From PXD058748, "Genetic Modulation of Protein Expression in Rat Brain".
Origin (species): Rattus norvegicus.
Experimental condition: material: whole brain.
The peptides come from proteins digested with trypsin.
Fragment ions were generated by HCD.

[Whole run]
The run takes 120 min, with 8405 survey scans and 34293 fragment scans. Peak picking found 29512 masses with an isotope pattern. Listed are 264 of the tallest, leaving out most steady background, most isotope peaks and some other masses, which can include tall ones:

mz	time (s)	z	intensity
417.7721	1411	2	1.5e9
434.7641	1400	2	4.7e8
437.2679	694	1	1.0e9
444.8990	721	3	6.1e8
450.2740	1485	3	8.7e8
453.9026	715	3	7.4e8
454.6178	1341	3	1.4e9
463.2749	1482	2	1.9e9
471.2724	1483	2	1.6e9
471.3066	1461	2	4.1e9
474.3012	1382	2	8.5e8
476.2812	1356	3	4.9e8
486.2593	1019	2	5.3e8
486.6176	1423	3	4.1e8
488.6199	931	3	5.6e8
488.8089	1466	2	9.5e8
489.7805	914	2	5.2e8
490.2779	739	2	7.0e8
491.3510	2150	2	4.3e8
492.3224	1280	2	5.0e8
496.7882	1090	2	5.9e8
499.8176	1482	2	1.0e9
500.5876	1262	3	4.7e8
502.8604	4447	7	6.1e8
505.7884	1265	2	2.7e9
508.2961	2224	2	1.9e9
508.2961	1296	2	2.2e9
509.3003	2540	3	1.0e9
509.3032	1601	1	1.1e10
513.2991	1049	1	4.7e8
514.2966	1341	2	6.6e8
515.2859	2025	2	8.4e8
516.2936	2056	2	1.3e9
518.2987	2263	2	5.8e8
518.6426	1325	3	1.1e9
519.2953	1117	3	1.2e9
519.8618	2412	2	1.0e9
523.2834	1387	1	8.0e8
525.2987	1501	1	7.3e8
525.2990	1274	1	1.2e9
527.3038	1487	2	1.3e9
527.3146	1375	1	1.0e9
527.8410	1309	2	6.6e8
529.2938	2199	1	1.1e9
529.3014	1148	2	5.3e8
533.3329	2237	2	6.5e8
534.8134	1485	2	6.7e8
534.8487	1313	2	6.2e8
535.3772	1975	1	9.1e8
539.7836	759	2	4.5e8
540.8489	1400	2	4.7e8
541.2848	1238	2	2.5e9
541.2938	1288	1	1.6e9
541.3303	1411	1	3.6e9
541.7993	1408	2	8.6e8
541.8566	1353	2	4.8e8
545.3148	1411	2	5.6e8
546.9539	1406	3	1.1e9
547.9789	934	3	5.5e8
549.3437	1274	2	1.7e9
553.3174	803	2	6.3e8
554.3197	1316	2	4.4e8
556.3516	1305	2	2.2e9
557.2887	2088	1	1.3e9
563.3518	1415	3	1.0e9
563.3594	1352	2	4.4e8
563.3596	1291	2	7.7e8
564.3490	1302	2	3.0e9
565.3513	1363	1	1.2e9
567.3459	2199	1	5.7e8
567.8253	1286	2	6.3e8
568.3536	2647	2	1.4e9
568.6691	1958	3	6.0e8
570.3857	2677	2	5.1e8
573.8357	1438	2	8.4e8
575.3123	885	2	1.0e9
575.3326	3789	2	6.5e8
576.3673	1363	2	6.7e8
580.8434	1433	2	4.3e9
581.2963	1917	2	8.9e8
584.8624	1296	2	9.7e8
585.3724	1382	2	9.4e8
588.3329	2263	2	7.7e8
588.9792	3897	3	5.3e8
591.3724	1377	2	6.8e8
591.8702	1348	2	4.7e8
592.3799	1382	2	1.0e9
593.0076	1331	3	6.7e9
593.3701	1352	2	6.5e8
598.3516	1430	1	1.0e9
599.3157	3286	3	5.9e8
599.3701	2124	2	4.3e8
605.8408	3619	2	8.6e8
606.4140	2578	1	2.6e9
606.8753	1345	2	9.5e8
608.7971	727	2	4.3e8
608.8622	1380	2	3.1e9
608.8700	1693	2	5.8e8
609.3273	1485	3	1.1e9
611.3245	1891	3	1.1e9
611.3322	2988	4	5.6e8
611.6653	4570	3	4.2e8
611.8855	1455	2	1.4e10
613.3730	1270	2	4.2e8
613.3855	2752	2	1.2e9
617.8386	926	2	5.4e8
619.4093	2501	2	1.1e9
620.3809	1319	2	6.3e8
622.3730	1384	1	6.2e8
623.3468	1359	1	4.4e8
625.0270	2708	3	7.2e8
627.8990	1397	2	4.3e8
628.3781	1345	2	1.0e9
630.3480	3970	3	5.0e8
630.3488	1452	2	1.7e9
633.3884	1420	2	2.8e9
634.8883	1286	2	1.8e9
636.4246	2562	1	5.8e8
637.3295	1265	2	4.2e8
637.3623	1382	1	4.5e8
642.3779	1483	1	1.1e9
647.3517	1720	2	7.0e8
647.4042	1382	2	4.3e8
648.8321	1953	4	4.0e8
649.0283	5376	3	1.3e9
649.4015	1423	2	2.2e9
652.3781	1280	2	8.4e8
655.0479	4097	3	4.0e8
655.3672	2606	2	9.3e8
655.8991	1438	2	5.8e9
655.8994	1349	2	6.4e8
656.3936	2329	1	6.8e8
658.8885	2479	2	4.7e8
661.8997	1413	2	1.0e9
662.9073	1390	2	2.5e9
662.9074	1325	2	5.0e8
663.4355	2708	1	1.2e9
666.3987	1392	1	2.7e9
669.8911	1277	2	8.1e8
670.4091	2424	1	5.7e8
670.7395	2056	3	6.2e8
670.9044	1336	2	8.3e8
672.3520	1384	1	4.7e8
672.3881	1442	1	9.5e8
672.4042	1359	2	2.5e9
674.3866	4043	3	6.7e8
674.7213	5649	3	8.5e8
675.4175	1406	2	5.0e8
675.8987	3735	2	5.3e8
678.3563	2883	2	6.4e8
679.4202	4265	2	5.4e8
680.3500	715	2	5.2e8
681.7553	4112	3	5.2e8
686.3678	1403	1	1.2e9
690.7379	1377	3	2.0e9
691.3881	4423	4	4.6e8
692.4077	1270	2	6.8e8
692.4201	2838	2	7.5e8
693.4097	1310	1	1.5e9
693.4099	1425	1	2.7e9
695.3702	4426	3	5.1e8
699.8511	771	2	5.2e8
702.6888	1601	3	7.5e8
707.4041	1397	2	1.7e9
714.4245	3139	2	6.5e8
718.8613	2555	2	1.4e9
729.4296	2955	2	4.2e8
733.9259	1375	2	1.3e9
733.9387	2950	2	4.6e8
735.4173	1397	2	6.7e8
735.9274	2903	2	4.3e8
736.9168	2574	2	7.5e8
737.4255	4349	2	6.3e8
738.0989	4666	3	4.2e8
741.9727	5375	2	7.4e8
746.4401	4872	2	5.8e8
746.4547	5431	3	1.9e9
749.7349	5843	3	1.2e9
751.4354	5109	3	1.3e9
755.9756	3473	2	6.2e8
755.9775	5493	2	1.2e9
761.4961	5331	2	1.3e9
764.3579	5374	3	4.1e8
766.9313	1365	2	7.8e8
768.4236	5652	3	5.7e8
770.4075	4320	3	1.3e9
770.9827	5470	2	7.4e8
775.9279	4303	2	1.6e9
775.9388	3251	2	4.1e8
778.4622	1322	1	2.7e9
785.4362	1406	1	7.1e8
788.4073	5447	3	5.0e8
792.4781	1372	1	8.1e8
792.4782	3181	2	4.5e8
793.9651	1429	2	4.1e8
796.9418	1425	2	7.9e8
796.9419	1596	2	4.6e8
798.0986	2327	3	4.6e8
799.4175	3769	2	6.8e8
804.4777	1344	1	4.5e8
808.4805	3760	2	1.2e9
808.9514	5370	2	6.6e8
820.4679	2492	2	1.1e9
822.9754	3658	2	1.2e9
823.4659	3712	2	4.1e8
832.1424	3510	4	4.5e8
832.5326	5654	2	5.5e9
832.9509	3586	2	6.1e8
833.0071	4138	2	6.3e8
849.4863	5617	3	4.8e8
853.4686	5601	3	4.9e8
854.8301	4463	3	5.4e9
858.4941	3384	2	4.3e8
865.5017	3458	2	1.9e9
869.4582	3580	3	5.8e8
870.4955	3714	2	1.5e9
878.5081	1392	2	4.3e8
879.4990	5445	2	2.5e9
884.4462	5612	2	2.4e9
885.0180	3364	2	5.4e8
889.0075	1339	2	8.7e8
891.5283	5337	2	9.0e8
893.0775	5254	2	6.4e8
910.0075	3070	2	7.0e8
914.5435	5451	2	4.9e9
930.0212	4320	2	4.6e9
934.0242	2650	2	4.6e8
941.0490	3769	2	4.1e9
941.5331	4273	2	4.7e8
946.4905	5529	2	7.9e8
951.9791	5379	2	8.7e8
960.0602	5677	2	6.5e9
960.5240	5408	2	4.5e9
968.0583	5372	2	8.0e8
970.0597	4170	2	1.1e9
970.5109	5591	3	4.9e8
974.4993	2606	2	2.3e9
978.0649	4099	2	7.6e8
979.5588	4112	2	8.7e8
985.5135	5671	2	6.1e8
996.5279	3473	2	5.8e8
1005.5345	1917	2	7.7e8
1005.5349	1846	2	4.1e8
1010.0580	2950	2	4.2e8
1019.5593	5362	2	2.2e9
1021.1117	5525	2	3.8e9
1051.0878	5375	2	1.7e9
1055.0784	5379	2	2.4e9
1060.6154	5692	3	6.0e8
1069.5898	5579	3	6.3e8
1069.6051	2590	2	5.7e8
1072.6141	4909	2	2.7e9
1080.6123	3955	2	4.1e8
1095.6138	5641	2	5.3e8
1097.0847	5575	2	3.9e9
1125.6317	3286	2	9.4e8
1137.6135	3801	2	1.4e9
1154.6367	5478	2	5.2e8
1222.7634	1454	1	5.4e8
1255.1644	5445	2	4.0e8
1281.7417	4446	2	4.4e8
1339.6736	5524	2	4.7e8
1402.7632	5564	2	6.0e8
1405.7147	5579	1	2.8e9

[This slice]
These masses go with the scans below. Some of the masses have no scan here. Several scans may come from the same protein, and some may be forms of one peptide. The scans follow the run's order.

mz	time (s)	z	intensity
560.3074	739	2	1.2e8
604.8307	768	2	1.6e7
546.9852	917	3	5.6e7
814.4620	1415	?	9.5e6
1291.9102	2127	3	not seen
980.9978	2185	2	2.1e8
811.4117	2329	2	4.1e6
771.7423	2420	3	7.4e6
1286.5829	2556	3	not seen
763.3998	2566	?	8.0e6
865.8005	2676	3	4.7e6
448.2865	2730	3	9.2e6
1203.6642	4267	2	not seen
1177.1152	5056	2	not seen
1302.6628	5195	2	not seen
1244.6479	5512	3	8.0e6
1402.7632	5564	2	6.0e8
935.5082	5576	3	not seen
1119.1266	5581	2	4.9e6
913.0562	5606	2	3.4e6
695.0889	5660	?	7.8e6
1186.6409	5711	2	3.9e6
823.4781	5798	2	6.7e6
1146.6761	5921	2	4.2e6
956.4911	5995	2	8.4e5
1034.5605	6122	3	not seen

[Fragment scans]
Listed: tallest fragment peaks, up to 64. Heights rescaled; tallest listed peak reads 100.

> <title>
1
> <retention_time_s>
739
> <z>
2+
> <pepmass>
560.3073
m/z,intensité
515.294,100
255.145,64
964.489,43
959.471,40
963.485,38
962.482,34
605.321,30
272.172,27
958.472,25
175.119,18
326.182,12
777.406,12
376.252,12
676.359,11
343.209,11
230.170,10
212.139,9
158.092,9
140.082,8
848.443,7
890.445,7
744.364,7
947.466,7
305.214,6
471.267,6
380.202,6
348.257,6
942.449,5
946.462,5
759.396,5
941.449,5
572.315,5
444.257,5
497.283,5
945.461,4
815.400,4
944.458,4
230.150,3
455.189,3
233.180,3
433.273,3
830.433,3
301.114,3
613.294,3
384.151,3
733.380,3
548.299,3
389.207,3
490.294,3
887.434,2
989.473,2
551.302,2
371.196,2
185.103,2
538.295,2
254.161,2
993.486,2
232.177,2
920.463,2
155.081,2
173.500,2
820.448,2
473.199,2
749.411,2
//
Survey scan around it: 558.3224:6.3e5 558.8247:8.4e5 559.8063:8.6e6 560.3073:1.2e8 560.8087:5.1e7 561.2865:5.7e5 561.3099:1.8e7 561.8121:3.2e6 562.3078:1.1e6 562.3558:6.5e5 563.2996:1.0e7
Fragment annotation:
y1 +R	175.119
y2 +P	272.172
y3 +A	343.209
y4 +T	444.257
y5 +A	515.294
y8 +GGD	744.364
b1 +(tmtpro)-A	376.252
b2 +G	433.273
b3 +G	490.294
b4 +D	605.321
b5 +A	676.359
b6 +T	777.406
b7 +A	848.443
y1-NH3	158.092
y2-H2O	254.161
y2-NH3	255.145
y3-NH3	326.182
y5-H2O	497.283
y6-NH3	613.294
b6-H2O	759.396
b7-H2O	830.433
a1	348.257
a6	749.411
a7	820.448
p-H2O 2+	551.302
internal GGDA	301.114
tag ion	305.214
Match: (tmtpro)-AGGDATAPR
Estimated confidence: firm, 99%
Could also be: nothing close
Protein: Large ribosomal subunit protein eL6 (Rpl6, P21533)

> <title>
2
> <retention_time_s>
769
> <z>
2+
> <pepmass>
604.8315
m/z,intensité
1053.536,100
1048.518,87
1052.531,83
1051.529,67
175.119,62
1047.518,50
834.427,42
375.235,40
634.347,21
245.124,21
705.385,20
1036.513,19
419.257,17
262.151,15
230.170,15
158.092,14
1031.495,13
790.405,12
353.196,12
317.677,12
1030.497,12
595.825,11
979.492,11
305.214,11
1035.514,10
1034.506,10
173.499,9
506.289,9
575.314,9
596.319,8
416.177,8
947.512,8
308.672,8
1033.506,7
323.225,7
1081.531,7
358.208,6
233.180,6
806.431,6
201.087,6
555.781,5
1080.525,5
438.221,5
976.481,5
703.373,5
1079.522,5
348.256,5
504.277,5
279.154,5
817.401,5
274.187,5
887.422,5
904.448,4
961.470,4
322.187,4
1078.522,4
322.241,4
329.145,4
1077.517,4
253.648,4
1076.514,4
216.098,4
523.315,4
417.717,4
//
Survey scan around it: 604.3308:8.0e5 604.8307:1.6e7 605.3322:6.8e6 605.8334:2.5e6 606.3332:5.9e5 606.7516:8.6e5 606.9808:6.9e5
Fragment annotation:
y1 +R	175.119
y2 +S	262.151
y3 +I	375.235
y4 +E	504.277
y5 +A	575.314
y6 +Q	703.373
y7 +S	790.405
b1 +(tmtpro)-N	419.257
b2 +S	506.289
b3 +Q	634.347
b4 +A	705.385
b5 +E	834.427
b6 +I	947.512
y1-NH3	158.092
y2-NH3	245.124
y3-NH3	358.208
y5-H2O 2+	279.154
b5-NH3	817.401
a5	806.431
p-H2O 2+	595.825
p-NH3 2+	596.319
internal QAE	329.145
internal SQAE	416.177
tag ion	305.214
Match: (tmtpro)-NSQAEISR
Estimated confidence: firm, 99%
Could also be: nothing close
Protein: Ribosomal protein S6 kinase (Rps6ka5, D3ZY17)

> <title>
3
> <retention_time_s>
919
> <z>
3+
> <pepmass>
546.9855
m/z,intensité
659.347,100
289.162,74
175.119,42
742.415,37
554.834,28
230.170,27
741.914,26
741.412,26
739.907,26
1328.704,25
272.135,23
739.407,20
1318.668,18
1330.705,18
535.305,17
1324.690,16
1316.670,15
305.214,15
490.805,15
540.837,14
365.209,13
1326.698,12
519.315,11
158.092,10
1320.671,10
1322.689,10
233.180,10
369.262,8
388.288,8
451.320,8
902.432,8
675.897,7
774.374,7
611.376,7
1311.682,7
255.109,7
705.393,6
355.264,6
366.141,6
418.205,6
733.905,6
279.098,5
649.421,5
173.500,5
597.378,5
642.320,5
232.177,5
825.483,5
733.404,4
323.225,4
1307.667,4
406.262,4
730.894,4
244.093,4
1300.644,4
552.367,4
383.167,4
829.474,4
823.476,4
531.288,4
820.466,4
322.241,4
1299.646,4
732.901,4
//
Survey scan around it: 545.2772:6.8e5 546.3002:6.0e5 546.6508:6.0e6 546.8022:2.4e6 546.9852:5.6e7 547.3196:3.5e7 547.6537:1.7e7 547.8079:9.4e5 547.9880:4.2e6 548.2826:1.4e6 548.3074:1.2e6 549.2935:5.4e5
Fragment annotation:
y1 +R	175.119
y2 +N	289.162
y3 +E	418.205
y4 +I	531.288
y6 +GA	659.347
y7 +D	774.374
y8 +Q	902.432
b1 2+ +(tmtpro)-K(tmtpro)	369.262
b3 2+ +QD	490.805
b4 2+ +G	519.315
b5 2+ +A	554.834
b6 2+ +I	611.376
b7 2+ +E	675.897
y1-NH3	158.092
y2-NH3	272.135
y6-NH3	642.320
internal QD	244.093
tag ion	305.214
Match: (tmtpro)-K(tmtpro)QDGAIENR
Estimated confidence: firm, 99%
Could also be: nothing close
Protein: Plasma membrane calcium-transporting ATPase 1 (Atp2b1, P11505)

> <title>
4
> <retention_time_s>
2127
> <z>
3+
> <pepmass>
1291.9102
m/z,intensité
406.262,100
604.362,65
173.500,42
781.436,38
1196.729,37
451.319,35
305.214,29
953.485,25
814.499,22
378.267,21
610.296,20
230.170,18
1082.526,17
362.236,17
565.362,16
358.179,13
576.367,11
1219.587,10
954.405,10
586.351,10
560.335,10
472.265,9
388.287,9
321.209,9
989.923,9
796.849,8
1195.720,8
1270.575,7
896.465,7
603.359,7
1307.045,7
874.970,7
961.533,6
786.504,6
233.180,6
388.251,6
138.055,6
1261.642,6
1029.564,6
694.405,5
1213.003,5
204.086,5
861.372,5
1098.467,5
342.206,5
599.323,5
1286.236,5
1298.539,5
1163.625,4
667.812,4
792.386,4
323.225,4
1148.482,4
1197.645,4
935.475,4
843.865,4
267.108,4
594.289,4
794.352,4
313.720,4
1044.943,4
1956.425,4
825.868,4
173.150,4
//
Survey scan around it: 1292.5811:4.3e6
Fragment annotation:
y1 +K(tmtpro)	451.319
y2 +N	565.362
y3 +E	694.405
y4 +S	781.436
y5 +D	896.465
y6 +G	953.485
y7 +E	1082.526
y8 +H	1219.587
y8 2+	610.296
y9 2+ +D	667.812
y11 2+ +EE	796.849
y12 2+ +E	861.372
y14 2+ +GE	954.405
y15 2+ +A	989.923
y18 2+ +TSE	1148.482
y19 2+ +E	1213.003
y21 2+ +ST	1307.045
b1 +(tmtpro)-T	406.262
b3 +PT	604.362
b5 +PL	814.499
b6 +M(ox)	961.533
b9 +AND	1261.642
y6-H2O	935.475
y21-NH3 2+	1298.539
b3-H2O	586.351
b9-CH4SO	1197.645
a1	378.267
a3	576.367
a5	786.504
p-CH4SO 3+	1270.575
p-NH3 3+	1286.236
internal HE	267.108
internal PLM(ox)	358.179
tag ion	305.214
Match: (tmtpro)-TPTPLM(ox)ANDSTETSEAGEEEEDHEGDSENK(tmtpro)
Estimated confidence: firm, 99%
Could also be: nothing close
Protein: Vesicle amine transport 1-like (Vat1l, M0R3N4)

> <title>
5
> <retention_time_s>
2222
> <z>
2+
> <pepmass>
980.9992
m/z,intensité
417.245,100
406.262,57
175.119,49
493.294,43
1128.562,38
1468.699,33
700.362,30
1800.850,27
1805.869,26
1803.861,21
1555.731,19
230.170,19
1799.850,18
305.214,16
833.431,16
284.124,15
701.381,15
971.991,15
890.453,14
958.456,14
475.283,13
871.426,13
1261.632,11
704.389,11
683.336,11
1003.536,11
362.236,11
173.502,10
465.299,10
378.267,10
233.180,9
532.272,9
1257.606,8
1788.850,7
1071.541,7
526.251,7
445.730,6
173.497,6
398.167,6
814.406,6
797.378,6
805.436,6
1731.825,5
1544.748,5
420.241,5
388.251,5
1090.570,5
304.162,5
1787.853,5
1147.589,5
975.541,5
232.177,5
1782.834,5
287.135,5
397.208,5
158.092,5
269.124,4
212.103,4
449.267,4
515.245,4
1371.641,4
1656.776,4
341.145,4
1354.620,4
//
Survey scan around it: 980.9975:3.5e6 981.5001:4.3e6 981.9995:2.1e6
Fragment annotation:
y1 +R	175.119
y2 +E	304.162
y3 +L	417.245
y4 +D	532.272
y6 +PA	700.362
y7 +N	814.406
y8 +G	871.426
y9 +S	958.456
y10 +L	1071.541
y11 +G	1128.562
y12 +E	1257.606
y13 +N	1371.641
y14 +P	1468.699
y15 +S	1555.731
b1 +(tmtpro)-T	406.262
b2 +S	493.294
b4 +PN	704.389
b5 +E	833.431
b6 +G	890.453
b7 +L	1003.536
b8 +S	1090.570
b9 +G	1147.589
b10 +N	1261.632
b13 +PAD	1544.748
y1-NH3	158.092
y2-NH3	287.135
y4-NH3	515.245
y6-NH3	683.336
y7-NH3	797.378
y13-NH3	1354.620
b2-H2O	475.283
a1	378.267
a2	465.299
a5	805.436
a7	975.541
p-H2O 2+	971.991
internal PN	212.103
internal GNP	269.124
internal PAD	284.124
internal PNE	341.145
internal PADL	397.208
internal PNEG	398.167
internal PADLE	526.251
tag ion	305.214
Match: (tmtpro)-TSPNEGLSGNPADLER
Estimated confidence: firm, 99%
Could also be: nothing close
Protein: Plasma membrane calcium-transporting ATPase 1 (Atp2b1, P11505)

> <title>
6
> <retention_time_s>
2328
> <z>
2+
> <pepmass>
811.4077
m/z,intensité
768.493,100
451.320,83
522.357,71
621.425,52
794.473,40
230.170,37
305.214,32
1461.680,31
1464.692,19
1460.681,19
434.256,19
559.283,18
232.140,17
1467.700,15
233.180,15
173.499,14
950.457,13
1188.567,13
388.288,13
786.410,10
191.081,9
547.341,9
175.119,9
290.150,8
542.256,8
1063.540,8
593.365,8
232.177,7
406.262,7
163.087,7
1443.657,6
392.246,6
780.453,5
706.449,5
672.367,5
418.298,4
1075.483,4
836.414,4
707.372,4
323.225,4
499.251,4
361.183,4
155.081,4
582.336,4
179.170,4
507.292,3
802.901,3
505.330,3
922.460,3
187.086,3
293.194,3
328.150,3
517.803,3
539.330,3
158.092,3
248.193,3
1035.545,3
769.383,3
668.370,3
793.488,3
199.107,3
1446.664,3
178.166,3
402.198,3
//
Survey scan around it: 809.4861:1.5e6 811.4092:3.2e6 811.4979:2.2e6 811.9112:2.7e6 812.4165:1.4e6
Fragment annotation:
y1 +R	175.119
y2 +G	232.140
y3 +E	361.183
y5 +PT	559.283
y6 +L	672.367
y7 +N	786.410
y9 +C(cam)E	1075.483
y10 +L	1188.567
b1 +(tmtpro)-E	434.256
b2 +L	547.341
b3 +C(cam)	707.372
b4 +E	836.414
b5 +N	950.457
b6 +L	1063.540
y1-NH3	158.092
y5-NH3	542.256
y7-NH3	769.383
a1	406.262
a5	922.460
a6	1035.545
p-NH3 2+	802.901
tag ion	305.214
Match: (tmtpro)-ELC(cam)ENLPTEGR
Estimated confidence: good, 90%
Could also be: nothing close
Protein: Serine/threonine-protein phosphatase 2A 65 kDa regulatory subunit A beta isoform (Ppp2r1b, Q4QQT4)

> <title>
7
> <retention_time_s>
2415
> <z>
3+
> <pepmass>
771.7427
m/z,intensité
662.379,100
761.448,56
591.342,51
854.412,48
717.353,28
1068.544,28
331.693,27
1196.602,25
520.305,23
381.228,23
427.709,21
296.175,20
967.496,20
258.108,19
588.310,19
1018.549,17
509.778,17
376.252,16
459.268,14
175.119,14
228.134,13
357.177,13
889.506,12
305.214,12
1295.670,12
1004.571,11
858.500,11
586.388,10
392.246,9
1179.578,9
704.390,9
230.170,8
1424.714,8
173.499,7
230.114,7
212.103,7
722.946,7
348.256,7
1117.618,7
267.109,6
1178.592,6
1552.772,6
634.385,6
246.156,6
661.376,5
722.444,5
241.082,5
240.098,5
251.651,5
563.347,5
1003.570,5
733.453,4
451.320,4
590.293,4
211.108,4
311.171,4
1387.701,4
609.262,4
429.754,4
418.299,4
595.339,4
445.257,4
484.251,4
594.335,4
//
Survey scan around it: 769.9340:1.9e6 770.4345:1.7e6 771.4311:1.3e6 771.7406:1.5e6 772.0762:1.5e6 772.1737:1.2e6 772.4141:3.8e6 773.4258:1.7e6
Fragment annotation:
y1 +R	175.119
y2 +A	246.156
y4 +NV	459.268
y5 +E	588.310
y6 +E	717.353
y7 +H	854.412
y7 2+	427.709
y8 +I	967.496
y8 2+	484.251
y9 +T	1068.544
y10 +Q	1196.602
y11 +V	1295.670
y12 +E	1424.714
y13 +Q	1552.772
b1 +(tmtpro)-S	392.246
b2 +Q	520.305
b3 +A	591.342
b4 +A	662.379
b5 +V	761.448
b6 +Q	889.506
b7 +E	1018.549
b8 +V	1117.618
y10-H2O	1178.592
y10-NH3	1179.578
y10-NH3 2+	590.293
a3	563.347
a4	634.385
a5	733.453
internal QT-H2O	212.103
internal VQ	228.134
internal QT	230.114
internal QE-H2O	240.098
internal QE	258.108
internal HE	267.109
internal VQE	357.177
tag ion	305.214
Match: (tmtpro)-SQAAVQEVQTIHEENVAR
Estimated confidence: firm, 99%
Could also be: nothing close
Protein: RNA polymerase II-associated protein 1 (Rpap1, Q3T1I9)

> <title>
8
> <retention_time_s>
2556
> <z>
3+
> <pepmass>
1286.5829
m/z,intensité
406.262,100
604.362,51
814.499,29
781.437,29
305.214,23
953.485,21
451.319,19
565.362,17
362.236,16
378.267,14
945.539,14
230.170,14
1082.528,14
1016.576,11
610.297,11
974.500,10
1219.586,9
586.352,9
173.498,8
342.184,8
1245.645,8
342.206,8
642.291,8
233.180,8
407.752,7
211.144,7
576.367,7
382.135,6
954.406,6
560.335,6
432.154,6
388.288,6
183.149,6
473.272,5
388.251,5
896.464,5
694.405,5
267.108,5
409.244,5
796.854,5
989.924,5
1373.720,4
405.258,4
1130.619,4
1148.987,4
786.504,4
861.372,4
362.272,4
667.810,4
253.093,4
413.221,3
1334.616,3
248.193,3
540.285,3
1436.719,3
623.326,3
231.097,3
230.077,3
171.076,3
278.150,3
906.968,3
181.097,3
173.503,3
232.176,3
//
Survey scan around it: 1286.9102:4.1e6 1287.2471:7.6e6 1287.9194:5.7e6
Compared with scan 4, this peptide measures about 15.98 Da lighter. The peaks in common include scan 4's y7, y8, y8 2+, y9 2+, y11 2+, y12 2+, y14 2+ and y15 2+. Moved by the same mass: scan 4's b6 to 945.539, b9 to 1245.645.
Fragment annotation:
y1 +K(tmtpro)	451.319
y2 +N	565.362
y3 +E	694.405
y4 +S	781.437
y5 +D	896.464
y6 +G	953.485
y7 +E	1082.528
y8 +H	1219.586
y8 2+	610.297
y9 +D	1334.616
y9 2+	667.810
y11 2+ +EE	796.854
y12 2+ +E	861.372
y14 2+ +GE	954.406
y15 2+ +A	989.924
b1 +(tmtpro)-T	406.262
b3 +PT	604.362
b5 +PL	814.499
b6 +M	945.539
b7 +A	1016.576
b8 +N	1130.619
b9 +D	1245.645
b3-H2O	586.352
a1	378.267
a3	576.367
a5	786.504
internal PL-CO	183.149
internal PL	211.144
internal ND	230.077
internal TE	231.097
internal DH	253.093
internal HE	267.108
internal PLM	342.184
internal EDH	382.135
internal PTPL	409.244
internal PLMA	413.221
internal MAND	432.154
internal PTPLM	540.285
internal PLMAND	642.291
tag ion	305.214
Match: (tmtpro)-TPTPLMANDSTETSEAGEEEEDHEGDSENK(tmtpro)
Estimated confidence: firm, 99%
Could also be: nothing close
Protein: Vesicle amine transport 1-like (Vat1l, M0R3N4)

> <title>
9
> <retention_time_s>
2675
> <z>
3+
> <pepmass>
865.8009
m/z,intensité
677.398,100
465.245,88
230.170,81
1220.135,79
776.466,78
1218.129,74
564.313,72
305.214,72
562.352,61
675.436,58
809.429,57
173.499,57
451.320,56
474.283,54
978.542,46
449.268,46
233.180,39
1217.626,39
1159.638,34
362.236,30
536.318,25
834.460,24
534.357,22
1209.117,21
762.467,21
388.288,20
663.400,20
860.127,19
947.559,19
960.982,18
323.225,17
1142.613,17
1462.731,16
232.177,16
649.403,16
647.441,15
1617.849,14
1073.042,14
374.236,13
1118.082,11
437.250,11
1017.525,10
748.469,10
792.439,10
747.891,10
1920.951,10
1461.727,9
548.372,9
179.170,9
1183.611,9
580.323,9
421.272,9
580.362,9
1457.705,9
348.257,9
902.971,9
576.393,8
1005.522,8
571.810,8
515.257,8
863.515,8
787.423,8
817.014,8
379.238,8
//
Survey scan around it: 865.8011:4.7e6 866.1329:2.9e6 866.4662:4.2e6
Fragment annotation:
y1 +K(tmtpro)	451.320
y2 +E	580.362
y5 +RNP	947.559
y5 2+	474.283
y7 +PD	1159.638
y7 2+	580.323
y12	1617.849
y12 2+	809.429
y15 +STD	1920.951
y15 2+	960.982
y16 2+ +I	1017.525
b1 +(tmtpro)-G	362.236
b2 +S	449.268
b3 +L	562.352
b4 +I	675.436
b5 +S	762.467
b6 +T	863.515
b7 +D	978.542
b15 2+	902.971
b18 2+ +NPE	1073.042
y7-NH3	1142.613
y7-NH3 2+	571.810
a2	421.272
a3	534.357
a4	647.441
p-NH3 3+	860.127
tag ion	305.214
Match: (tmtpro)-GSLISTDSGNSLPDRNPEK(tmtpro)
Estimated confidence: firm, 99%
Could also be: nothing close
Protein: Dedicator of cytokinesis 9 (Dock9, F1LSM8)

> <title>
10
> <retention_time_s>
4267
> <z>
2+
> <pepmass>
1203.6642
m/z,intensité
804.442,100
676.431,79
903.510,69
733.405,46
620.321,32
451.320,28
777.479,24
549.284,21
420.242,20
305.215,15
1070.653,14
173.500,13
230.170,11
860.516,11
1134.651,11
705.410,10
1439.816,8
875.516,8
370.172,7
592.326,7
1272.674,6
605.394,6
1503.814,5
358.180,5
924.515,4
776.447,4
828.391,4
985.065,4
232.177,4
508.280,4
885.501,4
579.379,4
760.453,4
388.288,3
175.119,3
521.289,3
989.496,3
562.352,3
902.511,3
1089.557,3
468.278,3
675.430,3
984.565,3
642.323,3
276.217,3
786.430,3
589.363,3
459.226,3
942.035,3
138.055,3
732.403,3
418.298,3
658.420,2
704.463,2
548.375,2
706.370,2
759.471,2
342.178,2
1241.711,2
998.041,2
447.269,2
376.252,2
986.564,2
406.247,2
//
Fragment annotation:
y1 +K(tmtpro)	451.320
y2 +Q	579.379
y3 +P	676.431
y4 +T	777.479
y5 +M(ox)	924.515
y7 +PL	1134.651
y11	1503.814
b1 +(tmtpro)-D	420.242
b2 +E	549.284
b3 +A	620.321
b4 +L	733.405
b5 +A	804.442
b6 +V	903.510
b10	1272.674
y2-NH3	562.352
y3-H2O	658.420
y4-H2O	759.471
y4-NH3	760.453
y5-CH4SO	860.516
y7-CH4SO	1070.653
y9-CH4SO	1241.711
y11-CH4SO	1439.816
b5-H2O	786.430
b6-H2O	885.501
a2	521.289
a3	592.326
a4	705.410
a5	776.447
a6	875.516
internal PLM(ox)	358.180
internal PTGN	370.172
internal PLM(ox)T	459.226
tag ion	305.215
Match: (tmtpro)-DEALAVPTGNPLM(ox)TPQK(tmtpro)
Estimated confidence: firm, 99%
Could also be: nothing close
Protein: Dedicator of cytokinesis 9 (Dock9, F1LSM8)

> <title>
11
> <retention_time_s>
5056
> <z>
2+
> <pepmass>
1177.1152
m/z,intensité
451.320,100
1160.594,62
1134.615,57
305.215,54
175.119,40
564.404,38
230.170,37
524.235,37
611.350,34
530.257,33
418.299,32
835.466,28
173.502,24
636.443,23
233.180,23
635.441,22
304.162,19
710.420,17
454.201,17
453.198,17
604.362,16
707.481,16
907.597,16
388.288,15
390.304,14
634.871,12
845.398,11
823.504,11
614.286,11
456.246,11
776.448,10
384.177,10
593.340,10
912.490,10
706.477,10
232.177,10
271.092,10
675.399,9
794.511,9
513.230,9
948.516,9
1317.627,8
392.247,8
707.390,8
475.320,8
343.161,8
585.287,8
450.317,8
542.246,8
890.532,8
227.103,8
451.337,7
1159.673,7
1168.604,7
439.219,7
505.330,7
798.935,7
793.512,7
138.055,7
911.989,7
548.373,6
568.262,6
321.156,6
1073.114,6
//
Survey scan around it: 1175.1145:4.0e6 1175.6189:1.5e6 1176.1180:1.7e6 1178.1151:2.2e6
Fragment annotation:
y1 +R	175.119
y2 +E	304.162
y4 +PE	530.257
y7 +SVE	845.398
y12	1317.627
b1 +(tmtpro)-L	418.299
b2 +G	475.320
b3 +E	604.362
b4 +A	675.399
b5 +T	776.448
y4-NH3	513.230
a1	390.304
p-NH3 2+	1168.604
tag ion	305.215
Match: (tmtpro)-LGEATLFSQSAVSVEPEER
Estimated confidence: firm, 99%
Could also be: nothing close
Protein: AP2-associated protein kinase 1 (Aak1, A0A8I6A6D5)

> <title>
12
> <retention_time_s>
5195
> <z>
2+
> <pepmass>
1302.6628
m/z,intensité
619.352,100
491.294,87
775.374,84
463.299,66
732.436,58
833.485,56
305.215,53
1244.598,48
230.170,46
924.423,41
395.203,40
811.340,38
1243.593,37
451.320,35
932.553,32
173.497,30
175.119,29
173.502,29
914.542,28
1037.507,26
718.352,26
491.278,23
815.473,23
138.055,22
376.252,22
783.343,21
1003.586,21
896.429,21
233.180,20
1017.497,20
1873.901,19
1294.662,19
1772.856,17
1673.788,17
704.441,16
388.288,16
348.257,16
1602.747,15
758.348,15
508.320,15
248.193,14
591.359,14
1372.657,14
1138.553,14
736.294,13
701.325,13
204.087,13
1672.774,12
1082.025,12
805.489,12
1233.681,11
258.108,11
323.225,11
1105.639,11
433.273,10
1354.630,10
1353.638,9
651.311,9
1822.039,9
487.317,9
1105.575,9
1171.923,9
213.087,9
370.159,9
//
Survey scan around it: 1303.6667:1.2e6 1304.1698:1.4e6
Fragment annotation:
y1 +R	175.119
y3 +GY	395.203
y6 +PPE	718.352
y7 +G	775.374
y9 +LE	1017.497
y11 +PE	1243.593
y15	1672.774
b1 +(tmtpro)-W	491.294
b2 +Q	619.352
b3 +L	732.436
b4 +T	833.485
b5 +V	932.553
b6 +A	1003.586
b8 +TE	1233.681
y6-NH3	701.325
y7-NH3	758.348
y12-H2O	1353.638
y12-NH3	1354.630
b4-H2O	815.473
b5-H2O	914.542
a1	463.299
a2	591.359
a3	704.441
a4	805.489
internal EQ	258.108
tag ion	305.215
y11 M+1	1244.598
y15 M+1	1673.788
Match: (tmtpro)-WQLTVATEQPELEGPPEGYR
Estimated confidence: firm, 99%
Could also be: nothing close
Protein: Nucleolar RNA helicase 2 (Ddx21, Q3B8Q1)

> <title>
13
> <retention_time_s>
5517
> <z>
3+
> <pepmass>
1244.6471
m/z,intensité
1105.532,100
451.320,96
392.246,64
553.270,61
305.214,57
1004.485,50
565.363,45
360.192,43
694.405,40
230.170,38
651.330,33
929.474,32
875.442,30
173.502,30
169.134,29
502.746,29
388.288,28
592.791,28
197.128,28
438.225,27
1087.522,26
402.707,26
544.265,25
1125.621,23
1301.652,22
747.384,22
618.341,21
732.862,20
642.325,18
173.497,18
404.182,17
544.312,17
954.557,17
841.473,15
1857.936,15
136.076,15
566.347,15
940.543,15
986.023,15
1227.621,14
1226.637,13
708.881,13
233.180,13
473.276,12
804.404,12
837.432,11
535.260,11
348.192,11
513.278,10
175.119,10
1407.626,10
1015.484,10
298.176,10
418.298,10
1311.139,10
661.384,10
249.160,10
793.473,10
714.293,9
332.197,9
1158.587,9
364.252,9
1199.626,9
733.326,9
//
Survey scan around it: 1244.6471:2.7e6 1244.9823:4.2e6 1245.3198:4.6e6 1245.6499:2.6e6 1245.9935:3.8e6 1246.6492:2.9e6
Fragment annotation:
y1 +K(tmtpro)	451.320
y2 +D	566.347
y3 +Q	694.405
y4 +V	793.473
y5 +F	940.543
y7 +GQ	1125.621
y10 2+ +GPH	708.881
y13 2+ +GAE	837.432
y15 +PS	1857.936
y15 2+	929.474
y16 2+ +L	986.023
b1 +(tmtpro)-S	392.246
b3 +PE	618.341
b4 +E	747.384
b5 +G	804.404
b6 +A	875.442
b7 +E	1004.485
b8 +T	1105.532
b10 +PV	1301.652
b8-H2O	1087.522
a1	364.252
internal PV-CO	169.134
internal PV	197.128
internal TPV	298.176
internal YLA	348.192
internal PVY	360.192
internal PVYL	473.276
internal PVYLA	544.312
imm. Y	136.076
tag ion	305.214
Match: (tmtpro)-SPEEGAETPVYLALLPSGAEGPHGQFVQDK(tmtpro)
Estimated confidence: firm, 99%
Could also be: nothing close
Protein: a variant or close relative of Carbonyl reductase [NADPH] 1 (Cbr1, P47727)

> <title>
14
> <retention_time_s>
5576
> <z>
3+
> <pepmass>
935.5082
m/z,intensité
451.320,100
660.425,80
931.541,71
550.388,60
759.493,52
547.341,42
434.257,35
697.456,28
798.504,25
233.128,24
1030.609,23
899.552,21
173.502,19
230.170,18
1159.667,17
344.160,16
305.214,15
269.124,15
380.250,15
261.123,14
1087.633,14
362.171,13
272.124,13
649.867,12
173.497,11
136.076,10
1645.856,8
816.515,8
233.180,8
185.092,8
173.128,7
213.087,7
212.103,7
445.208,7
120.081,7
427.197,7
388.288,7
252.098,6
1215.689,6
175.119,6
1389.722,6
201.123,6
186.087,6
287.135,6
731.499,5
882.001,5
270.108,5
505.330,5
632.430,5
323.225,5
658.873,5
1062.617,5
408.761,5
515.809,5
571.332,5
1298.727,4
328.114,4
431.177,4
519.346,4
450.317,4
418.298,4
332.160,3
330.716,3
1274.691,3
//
Fragment annotation:
y1 +K(tmtpro)	451.320
y2 +V	550.388
y3 +F	697.456
y4 +T	798.504
y5 +T	899.552
y6 +Y	1062.617
y7 +P	1159.667
y8 +D	1274.691
y9 +D	1389.722
b1 +(tmtpro)-E	434.257
b2 +I	547.341
b3 +L	660.425
b4 +V	759.493
b5 +G	816.515
b6 +D	931.541
b7 +V	1030.609
b8 +G	1087.633
b9 +Q	1215.689
b13	1645.856
y7-H2O 2+	571.332
b10-H2O	1298.727
a2	519.346
a3	632.430
a4	731.499
internal TV-CO	173.128
internal DP-CO	185.092
internal GQ	186.087
internal TV	201.123
internal DP	213.087
internal PY-CO	233.128
internal PY	261.123
internal GQT-H2O	269.124
internal VGD	272.124
internal GQT	287.135
internal DDP	328.114
internal PYT-H2O	344.160
internal PYT	362.171
internal TVDD	431.177
imm. F	120.081
imm. Y	136.076
tag ion	305.214
Match: (tmtpro)-EILVGDVGQTVDDPYTTFVK(tmtpro)
Estimated confidence: firm, 99%
Could also be: nothing close
Protein: Cofilin-1 (Cfl1, P45592)

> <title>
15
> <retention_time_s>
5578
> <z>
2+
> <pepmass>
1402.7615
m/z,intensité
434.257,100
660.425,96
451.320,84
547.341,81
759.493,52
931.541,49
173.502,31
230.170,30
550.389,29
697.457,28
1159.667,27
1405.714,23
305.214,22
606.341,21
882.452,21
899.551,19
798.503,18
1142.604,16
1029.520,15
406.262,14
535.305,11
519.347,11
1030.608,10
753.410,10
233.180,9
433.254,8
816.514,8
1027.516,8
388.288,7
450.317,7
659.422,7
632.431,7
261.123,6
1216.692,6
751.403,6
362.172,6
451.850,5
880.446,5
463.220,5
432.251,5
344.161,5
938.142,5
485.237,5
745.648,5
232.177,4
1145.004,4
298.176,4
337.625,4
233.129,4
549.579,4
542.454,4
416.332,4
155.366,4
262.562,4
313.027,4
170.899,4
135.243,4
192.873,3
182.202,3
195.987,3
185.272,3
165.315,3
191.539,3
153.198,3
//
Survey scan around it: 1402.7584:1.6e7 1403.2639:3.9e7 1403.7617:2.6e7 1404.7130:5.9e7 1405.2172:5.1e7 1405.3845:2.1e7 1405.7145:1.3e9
Same neutral mass as scan 14, at another charge and at about the same time. The peaks in common include scan 14's b6, b7, y1, y2, y3, y4, y5 and y7.
Fragment annotation:
y1 +K(tmtpro)	451.320
y2 +V	550.389
y3 +F	697.457
y4 +T	798.503
y5 +T	899.551
y7 +PY	1159.667
b1 +(tmtpro)-E	434.257
b2 +I	547.341
b3 +L	660.425
b4 +V	759.493
b5 +G	816.514
b6 +D	931.541
b7 +V	1030.608
a1	406.262
a2	519.347
a3	632.431
internal PY-CO	233.129
internal PY	261.123
internal PYT-H2O	344.161
internal PYT	362.172
internal PYTT	463.220
tag ion	305.214
Match: (tmtpro)-EILVGDVGQTVDDPYTTFVK(tmtpro)
Estimated confidence: firm, 99%
Could also be: nothing close
Protein: Cofilin-1 (Cfl1, P45592)

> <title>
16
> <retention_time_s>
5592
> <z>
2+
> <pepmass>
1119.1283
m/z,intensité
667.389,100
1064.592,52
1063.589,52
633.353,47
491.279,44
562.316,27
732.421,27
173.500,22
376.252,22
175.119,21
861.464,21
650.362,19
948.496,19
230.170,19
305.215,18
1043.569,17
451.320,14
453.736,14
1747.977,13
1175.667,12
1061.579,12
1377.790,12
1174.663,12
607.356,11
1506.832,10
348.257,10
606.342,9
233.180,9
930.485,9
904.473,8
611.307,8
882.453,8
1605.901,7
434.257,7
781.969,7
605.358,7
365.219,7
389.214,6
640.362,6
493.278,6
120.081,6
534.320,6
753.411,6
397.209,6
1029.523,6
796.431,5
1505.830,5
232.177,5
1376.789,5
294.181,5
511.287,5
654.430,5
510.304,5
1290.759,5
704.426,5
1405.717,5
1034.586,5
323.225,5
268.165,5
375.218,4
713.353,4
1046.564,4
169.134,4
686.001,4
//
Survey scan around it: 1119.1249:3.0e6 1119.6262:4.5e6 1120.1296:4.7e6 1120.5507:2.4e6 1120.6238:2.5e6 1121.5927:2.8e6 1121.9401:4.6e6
Fragment annotation:
y1 +R	175.119
y6	667.389
y7 +E	796.431
y10 +PGL	1063.589
y13 +SLI	1376.789
y14 +E	1505.830
b1 +(tmtpro)-A	376.252
b2 +D	491.279
b3 +A	562.316
b4 +A	633.353
b5 +V	732.421
b6 +E	861.464
b7 +S	948.496
b8 +L	1061.579
b9 +I	1174.663
y6-NH3	650.362
y10-NH3	1046.564
b7-H2O	930.485
b8-H2O	1043.569
a1	348.257
a3	534.320
a4	605.358
a5	704.426
internal IPG	268.165
internal PPV	294.181
internal PPVA	365.219
internal PGLE	397.209
internal PPVAQ	493.278
tag ion	305.215
y10 M+1	1064.592
b9 M+1	1175.667
Match: (tmtpro)-ADAAVESLIPGLEPPVAQR
Estimated confidence: firm, 99%
Could also be: nothing close
Protein: AP2-associated protein kinase 1 (Aak1, A0A8I6A6D5)

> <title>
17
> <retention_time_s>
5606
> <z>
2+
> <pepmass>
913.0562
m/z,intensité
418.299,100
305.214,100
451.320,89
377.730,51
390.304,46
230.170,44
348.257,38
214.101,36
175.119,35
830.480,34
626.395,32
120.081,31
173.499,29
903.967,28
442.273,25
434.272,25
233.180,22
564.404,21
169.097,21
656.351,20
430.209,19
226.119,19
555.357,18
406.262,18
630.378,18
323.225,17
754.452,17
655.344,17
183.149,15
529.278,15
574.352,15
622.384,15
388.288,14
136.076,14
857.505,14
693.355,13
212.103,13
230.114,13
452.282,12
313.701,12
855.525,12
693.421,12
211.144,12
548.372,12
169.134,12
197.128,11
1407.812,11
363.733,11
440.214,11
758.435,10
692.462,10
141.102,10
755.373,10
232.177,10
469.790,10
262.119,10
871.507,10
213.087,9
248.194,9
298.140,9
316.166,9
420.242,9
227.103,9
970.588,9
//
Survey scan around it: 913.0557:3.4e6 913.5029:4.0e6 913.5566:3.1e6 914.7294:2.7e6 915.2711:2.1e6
Fragment annotation:
y1 +K(tmtpro)	451.320
y2 +L	564.404
y3 +Q	692.462
y4 +Y	855.525
y9	1407.812
b1 +(tmtpro)-L	418.299
b3 +PD	630.378
b5 +IN	857.505
b6 +I	970.588
a1	390.304
internal PDIN	440.214
imm. Y	136.076
tag ion	305.214
Match: (tmtpro)-LPDINIYQLK(tmtpro)
Estimated confidence: good, 90%
Could also be: nothing close
Protein: Histone-lysine N-methyltransferase SMYD3 (Smyd3, Q4V8B9)

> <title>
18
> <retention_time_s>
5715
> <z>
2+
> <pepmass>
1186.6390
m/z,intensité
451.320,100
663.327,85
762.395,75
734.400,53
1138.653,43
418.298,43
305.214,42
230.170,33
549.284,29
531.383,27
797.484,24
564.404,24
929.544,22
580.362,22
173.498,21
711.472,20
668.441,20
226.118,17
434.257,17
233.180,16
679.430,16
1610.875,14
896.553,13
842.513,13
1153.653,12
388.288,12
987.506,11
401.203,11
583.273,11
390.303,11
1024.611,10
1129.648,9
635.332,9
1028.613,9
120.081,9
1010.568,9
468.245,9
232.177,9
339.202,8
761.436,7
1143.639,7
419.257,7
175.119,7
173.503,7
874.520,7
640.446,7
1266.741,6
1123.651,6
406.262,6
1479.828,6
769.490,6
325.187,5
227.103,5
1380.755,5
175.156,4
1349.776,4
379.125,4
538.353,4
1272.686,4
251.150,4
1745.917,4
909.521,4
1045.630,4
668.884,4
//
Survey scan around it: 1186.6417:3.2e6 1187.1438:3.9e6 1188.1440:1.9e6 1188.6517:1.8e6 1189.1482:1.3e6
Fragment annotation:
y1 +K(tmtpro)	451.320
y2 +L	564.404
y3 +F	711.472
y4 +M	842.513
y5 +S	929.544
y6 +V	1028.613
y7 +D	1143.639
y8 +E	1272.686
y11 +PQL	1610.875
b1 +(tmtpro)-E	434.257
b2 +D	549.284
b3 +N	663.327
b4 +V	762.395
b6 +PQ	987.506
a1	406.262
a3	635.332
a4	734.400
internal PQ	226.118
internal VPQ	325.187
internal PQL	339.202
internal PQLE	468.245
internal PQLED	583.273
imm. F	120.081
tag ion	305.214
Match: (tmtpro)-EDNVPQLEDVSMFLK(tmtpro)
Estimated confidence: firm, 99%
Could also be: nothing close
Protein: Tryptophan 5-hydroxylase 2 (Tph2, Q8CGU9)

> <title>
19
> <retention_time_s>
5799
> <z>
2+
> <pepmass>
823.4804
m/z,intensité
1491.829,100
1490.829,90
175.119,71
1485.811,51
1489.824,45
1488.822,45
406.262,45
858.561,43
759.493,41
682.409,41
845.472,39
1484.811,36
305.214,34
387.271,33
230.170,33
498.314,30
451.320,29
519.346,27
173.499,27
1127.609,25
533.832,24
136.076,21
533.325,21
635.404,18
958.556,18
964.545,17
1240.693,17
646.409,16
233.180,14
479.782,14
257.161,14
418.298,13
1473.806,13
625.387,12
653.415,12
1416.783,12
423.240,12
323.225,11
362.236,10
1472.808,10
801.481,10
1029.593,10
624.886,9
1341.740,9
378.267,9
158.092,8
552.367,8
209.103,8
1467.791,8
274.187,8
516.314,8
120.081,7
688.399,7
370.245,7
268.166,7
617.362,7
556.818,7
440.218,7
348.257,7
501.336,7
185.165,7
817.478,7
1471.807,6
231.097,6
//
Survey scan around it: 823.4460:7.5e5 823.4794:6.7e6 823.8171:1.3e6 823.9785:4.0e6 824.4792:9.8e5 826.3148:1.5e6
Fragment annotation:
y1 +R	175.119
y2 +V	274.187
y3 +L	387.271
y4 +E	516.314
y5 +T	617.362
y6 +A	688.399
y7 +L	801.481
y8 +Y	964.545
y9 +Y	1127.609
y10 +I	1240.693
b1 +(tmtpro)-T	406.262
b2 +I	519.346
b3 +Y	682.409
b4 +Y	845.472
b5 +L	958.556
b6 +A	1029.593
y1-NH3	158.092
y2-NH3	257.161
y3-NH3	370.245
b2-H2O	501.336
a1	378.267
a4	817.478
internal IYY	440.218
imm. Y	136.076
tag ion	305.214
Match: (tmtpro)-TIYYLATELVR
Estimated confidence: firm, 99%
Could also be: nothing close
Protein: ARFGEF family member 3 (Arfgef3, A0A8I5ZMK5)

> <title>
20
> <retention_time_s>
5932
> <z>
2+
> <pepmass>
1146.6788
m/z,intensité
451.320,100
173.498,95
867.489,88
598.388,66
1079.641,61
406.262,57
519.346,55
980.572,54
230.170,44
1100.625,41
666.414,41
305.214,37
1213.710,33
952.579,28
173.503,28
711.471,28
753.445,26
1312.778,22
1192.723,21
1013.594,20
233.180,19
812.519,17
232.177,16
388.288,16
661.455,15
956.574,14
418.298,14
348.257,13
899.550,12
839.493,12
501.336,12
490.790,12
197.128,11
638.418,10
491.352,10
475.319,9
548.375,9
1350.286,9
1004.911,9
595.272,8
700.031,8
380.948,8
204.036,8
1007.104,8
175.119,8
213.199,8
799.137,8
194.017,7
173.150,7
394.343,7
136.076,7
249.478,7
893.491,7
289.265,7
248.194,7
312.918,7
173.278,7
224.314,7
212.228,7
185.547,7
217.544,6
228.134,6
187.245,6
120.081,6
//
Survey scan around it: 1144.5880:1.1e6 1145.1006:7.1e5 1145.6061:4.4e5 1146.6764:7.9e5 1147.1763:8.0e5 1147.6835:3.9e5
Fragment annotation:
y1 +K(tmtpro)	451.320
y2 +F	598.388
y3 +L	711.471
y4 +T	812.519
y5 +S	899.550
y6 +G	956.574
y7 +G	1013.594
y8 +S	1100.625
y9 +L	1213.710
y10 +V	1312.778
b1 +(tmtpro)-T	406.262
b2 +L	519.346
b3 +F	666.414
b4 +S	753.445
b5 +N	867.489
b6 +I	980.572
b7 +V	1079.641
b8 +L	1192.723
b2-H2O	501.336
a2	491.352
a3	638.418
a5	839.493
a6	952.579
internal NI	228.134
imm. F	120.081
tag ion	305.214
Match: (tmtpro)-TLFSNIVLSGGSTLFK(tmtpro)
Estimated confidence: firm, 99%
Could also be: nothing close
Protein: Beta-centractin (Actr1b, B2RYJ7)

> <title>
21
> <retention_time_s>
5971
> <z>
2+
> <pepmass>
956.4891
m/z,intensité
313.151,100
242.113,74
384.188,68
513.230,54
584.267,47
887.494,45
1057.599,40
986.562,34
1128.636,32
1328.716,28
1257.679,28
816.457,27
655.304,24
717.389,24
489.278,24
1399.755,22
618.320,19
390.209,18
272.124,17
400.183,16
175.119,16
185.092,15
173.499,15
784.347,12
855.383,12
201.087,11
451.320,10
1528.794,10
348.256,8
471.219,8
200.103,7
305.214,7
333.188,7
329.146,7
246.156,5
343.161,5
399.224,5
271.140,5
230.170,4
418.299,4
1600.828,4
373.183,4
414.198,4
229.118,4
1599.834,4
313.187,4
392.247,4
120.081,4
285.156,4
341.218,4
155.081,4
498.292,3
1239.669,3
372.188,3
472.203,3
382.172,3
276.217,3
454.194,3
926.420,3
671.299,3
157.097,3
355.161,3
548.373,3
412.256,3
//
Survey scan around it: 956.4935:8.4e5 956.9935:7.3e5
Fragment annotation:
y1 +R	175.119
y2 +A	246.156
y3 +S	333.188
y4 +G	390.209
y5 +V	489.278
y6 +E	618.320
y7 +V	717.389
y8 +V	816.457
y9 +A	887.494
y10 +V	986.562
y11 +A	1057.599
y12 +A	1128.636
y13 +E	1257.679
y14 +A	1328.716
y15 +A	1399.755
y16 +E	1528.794
y17 +A	1599.834
b2 +(ac)-AA	185.092
b3 +G	242.113
b4 +A	313.151
b5 +A	384.188
b6 +E	513.230
b7 +A	584.267
b8 +A	655.304
b9 +E	784.347
b10 +A	855.383
b11 +A	926.420
y4-NH3	373.183
y13-H2O	1239.669
a2	157.097
a4	285.156
internal AGA	200.103
internal AE	201.087
internal VE	229.118
internal AGAA	271.140
internal AAE	272.124
internal AAVA	313.187
internal GAAE	329.146
internal AVAV	341.218
internal AAEA	343.161
internal AVVE	399.224
y17 M+1	1600.828
Match: (ac)-AAGAAEAAEAAVAVVEVGSAR
Estimated confidence: firm, 99%
Could also be: nothing close
Protein: Glutaredoxin-3 (Glrx3, Q9JLZ1)

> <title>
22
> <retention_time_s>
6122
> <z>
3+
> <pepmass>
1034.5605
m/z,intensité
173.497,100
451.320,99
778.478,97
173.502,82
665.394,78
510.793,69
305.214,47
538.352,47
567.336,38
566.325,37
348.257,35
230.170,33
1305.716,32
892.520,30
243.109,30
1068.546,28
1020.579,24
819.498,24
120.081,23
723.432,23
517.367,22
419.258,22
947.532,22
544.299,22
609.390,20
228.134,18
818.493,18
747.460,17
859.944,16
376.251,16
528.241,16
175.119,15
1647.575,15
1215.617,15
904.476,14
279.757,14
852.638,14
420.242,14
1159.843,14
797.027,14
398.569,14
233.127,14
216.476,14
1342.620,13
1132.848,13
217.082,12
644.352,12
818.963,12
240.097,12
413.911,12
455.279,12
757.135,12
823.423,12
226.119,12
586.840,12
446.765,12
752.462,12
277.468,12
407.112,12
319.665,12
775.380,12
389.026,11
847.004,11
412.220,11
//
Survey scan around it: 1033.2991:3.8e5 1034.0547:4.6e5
Fragment annotation:
y1 +K(tmtpro)	451.320
y2 +S	538.352
y3 +A	609.390
y4 +N	723.432
y7 +SEE	1068.546
y8 +F	1215.617
b1 +(tmtpro)-N	419.258
b2 +F	566.325
b3 +V	665.394
b4 +I	778.478
b5 +N	892.520
b6 +Q	1020.579
b9 +IGD	1305.716
imm. F	120.081
tag ion	305.214
Match: (tmtpro)-NFVINQIGDILVQQFSEENASK(tmtpro)
Estimated confidence: firm, 99%
Could also be: nothing close
Protein: Rho guanine nucleotide exchange factor 28 (Arhgef28, P0C6P5)

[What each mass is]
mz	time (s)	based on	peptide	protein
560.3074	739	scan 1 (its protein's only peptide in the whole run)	(tmtpro)-AGGDATAPR	Rpl6 (rests on one peptide)
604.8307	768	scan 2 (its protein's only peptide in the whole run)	(tmtpro)-NSQAEISR	Rps6ka5 (rests on one peptide)
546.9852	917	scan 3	(tmtpro)-K(tmtpro)QDGAIENR	Atp2b1
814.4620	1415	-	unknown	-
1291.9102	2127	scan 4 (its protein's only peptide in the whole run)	(tmtpro)-TPTPLM(ox)ANDSTETSEAGEEEEDHEGDSENK(tmtpro)	Vat1l (rests on one peptide)
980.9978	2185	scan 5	(tmtpro)-TSPNEGLSGNPADLER	Atp2b1
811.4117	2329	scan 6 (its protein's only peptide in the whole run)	(tmtpro)-ELC(cam)ENLPTEGR	Ppp2r1b (rests on one peptide)
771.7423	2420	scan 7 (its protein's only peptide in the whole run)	(tmtpro)-SQAAVQEVQTIHEENVAR	Rpap1 (rests on one peptide)
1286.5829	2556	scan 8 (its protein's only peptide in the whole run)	(tmtpro)-TPTPLMANDSTETSEAGEEEEDHEGDSENK(tmtpro)	Vat1l (rests on one peptide)
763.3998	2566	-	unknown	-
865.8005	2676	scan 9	(tmtpro)-GSLISTDSGNSLPDRNPEK(tmtpro)	Dock9
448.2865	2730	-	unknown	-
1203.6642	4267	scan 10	(tmtpro)-DEALAVPTGNPLM(ox)TPQK(tmtpro)	Dock9
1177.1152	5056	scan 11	(tmtpro)-LGEATLFSQSAVSVEPEER	Aak1
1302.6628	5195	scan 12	(tmtpro)-WQLTVATEQPELEGPPEGYR	Ddx21
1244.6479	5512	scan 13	(tmtpro)-SPEEGAETPVYLALLPSGAEGPHGQFVQDK(tmtpro)	a variant or close relative of Cbr1
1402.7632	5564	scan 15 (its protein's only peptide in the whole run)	(tmtpro)-EILVGDVGQTVDDPYTTFVK(tmtpro)	Cfl1 (rests on one peptide)
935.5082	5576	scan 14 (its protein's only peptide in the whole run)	(tmtpro)-EILVGDVGQTVDDPYTTFVK(tmtpro)	Cfl1 (rests on one peptide)
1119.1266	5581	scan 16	(tmtpro)-ADAAVESLIPGLEPPVAQR	Aak1
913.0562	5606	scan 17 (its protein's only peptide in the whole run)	(tmtpro)-LPDINIYQLK(tmtpro)	Smyd3 (rests on one peptide)
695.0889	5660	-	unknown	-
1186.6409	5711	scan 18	(tmtpro)-EDNVPQLEDVSMFLK(tmtpro)	Tph2
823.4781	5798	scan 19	(tmtpro)-TIYYLATELVR	Arfgef3
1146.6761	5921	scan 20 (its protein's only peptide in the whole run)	(tmtpro)-TLFSNIVLSGGSTLFK(tmtpro)	Actr1b (rests on one peptide)
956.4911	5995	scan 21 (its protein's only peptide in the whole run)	(ac)-AAGAAEAAEAAVAVVEVGSAR	Glrx3 (rests on one peptide)
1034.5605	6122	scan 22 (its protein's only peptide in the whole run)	(tmtpro)-NFVINQIGDILVQQFSEENASK(tmtpro)	Arhgef28 (rests on one peptide)

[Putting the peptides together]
- Scans 3 and 5: 2 peptides of Plasma membrane calcium-transporting ATPase 1 (Atp2b1, P11505). These scans cover residues 65-80 and 312-320 of its 1220 residues.
- Scans 9 and 10: 2 peptides of Dedicator of cytokinesis 9 (Dock9, F1LSM8). These scans cover residues 1195-1211 and 1251-1269 of its 2116 residues.
- Scans 11 and 16: 2 peptides of AP2-associated protein kinase 1 (Aak1, A0A8I6A6D5). These scans cover residues 826-844 and 1031-1049 of its 1305 residues.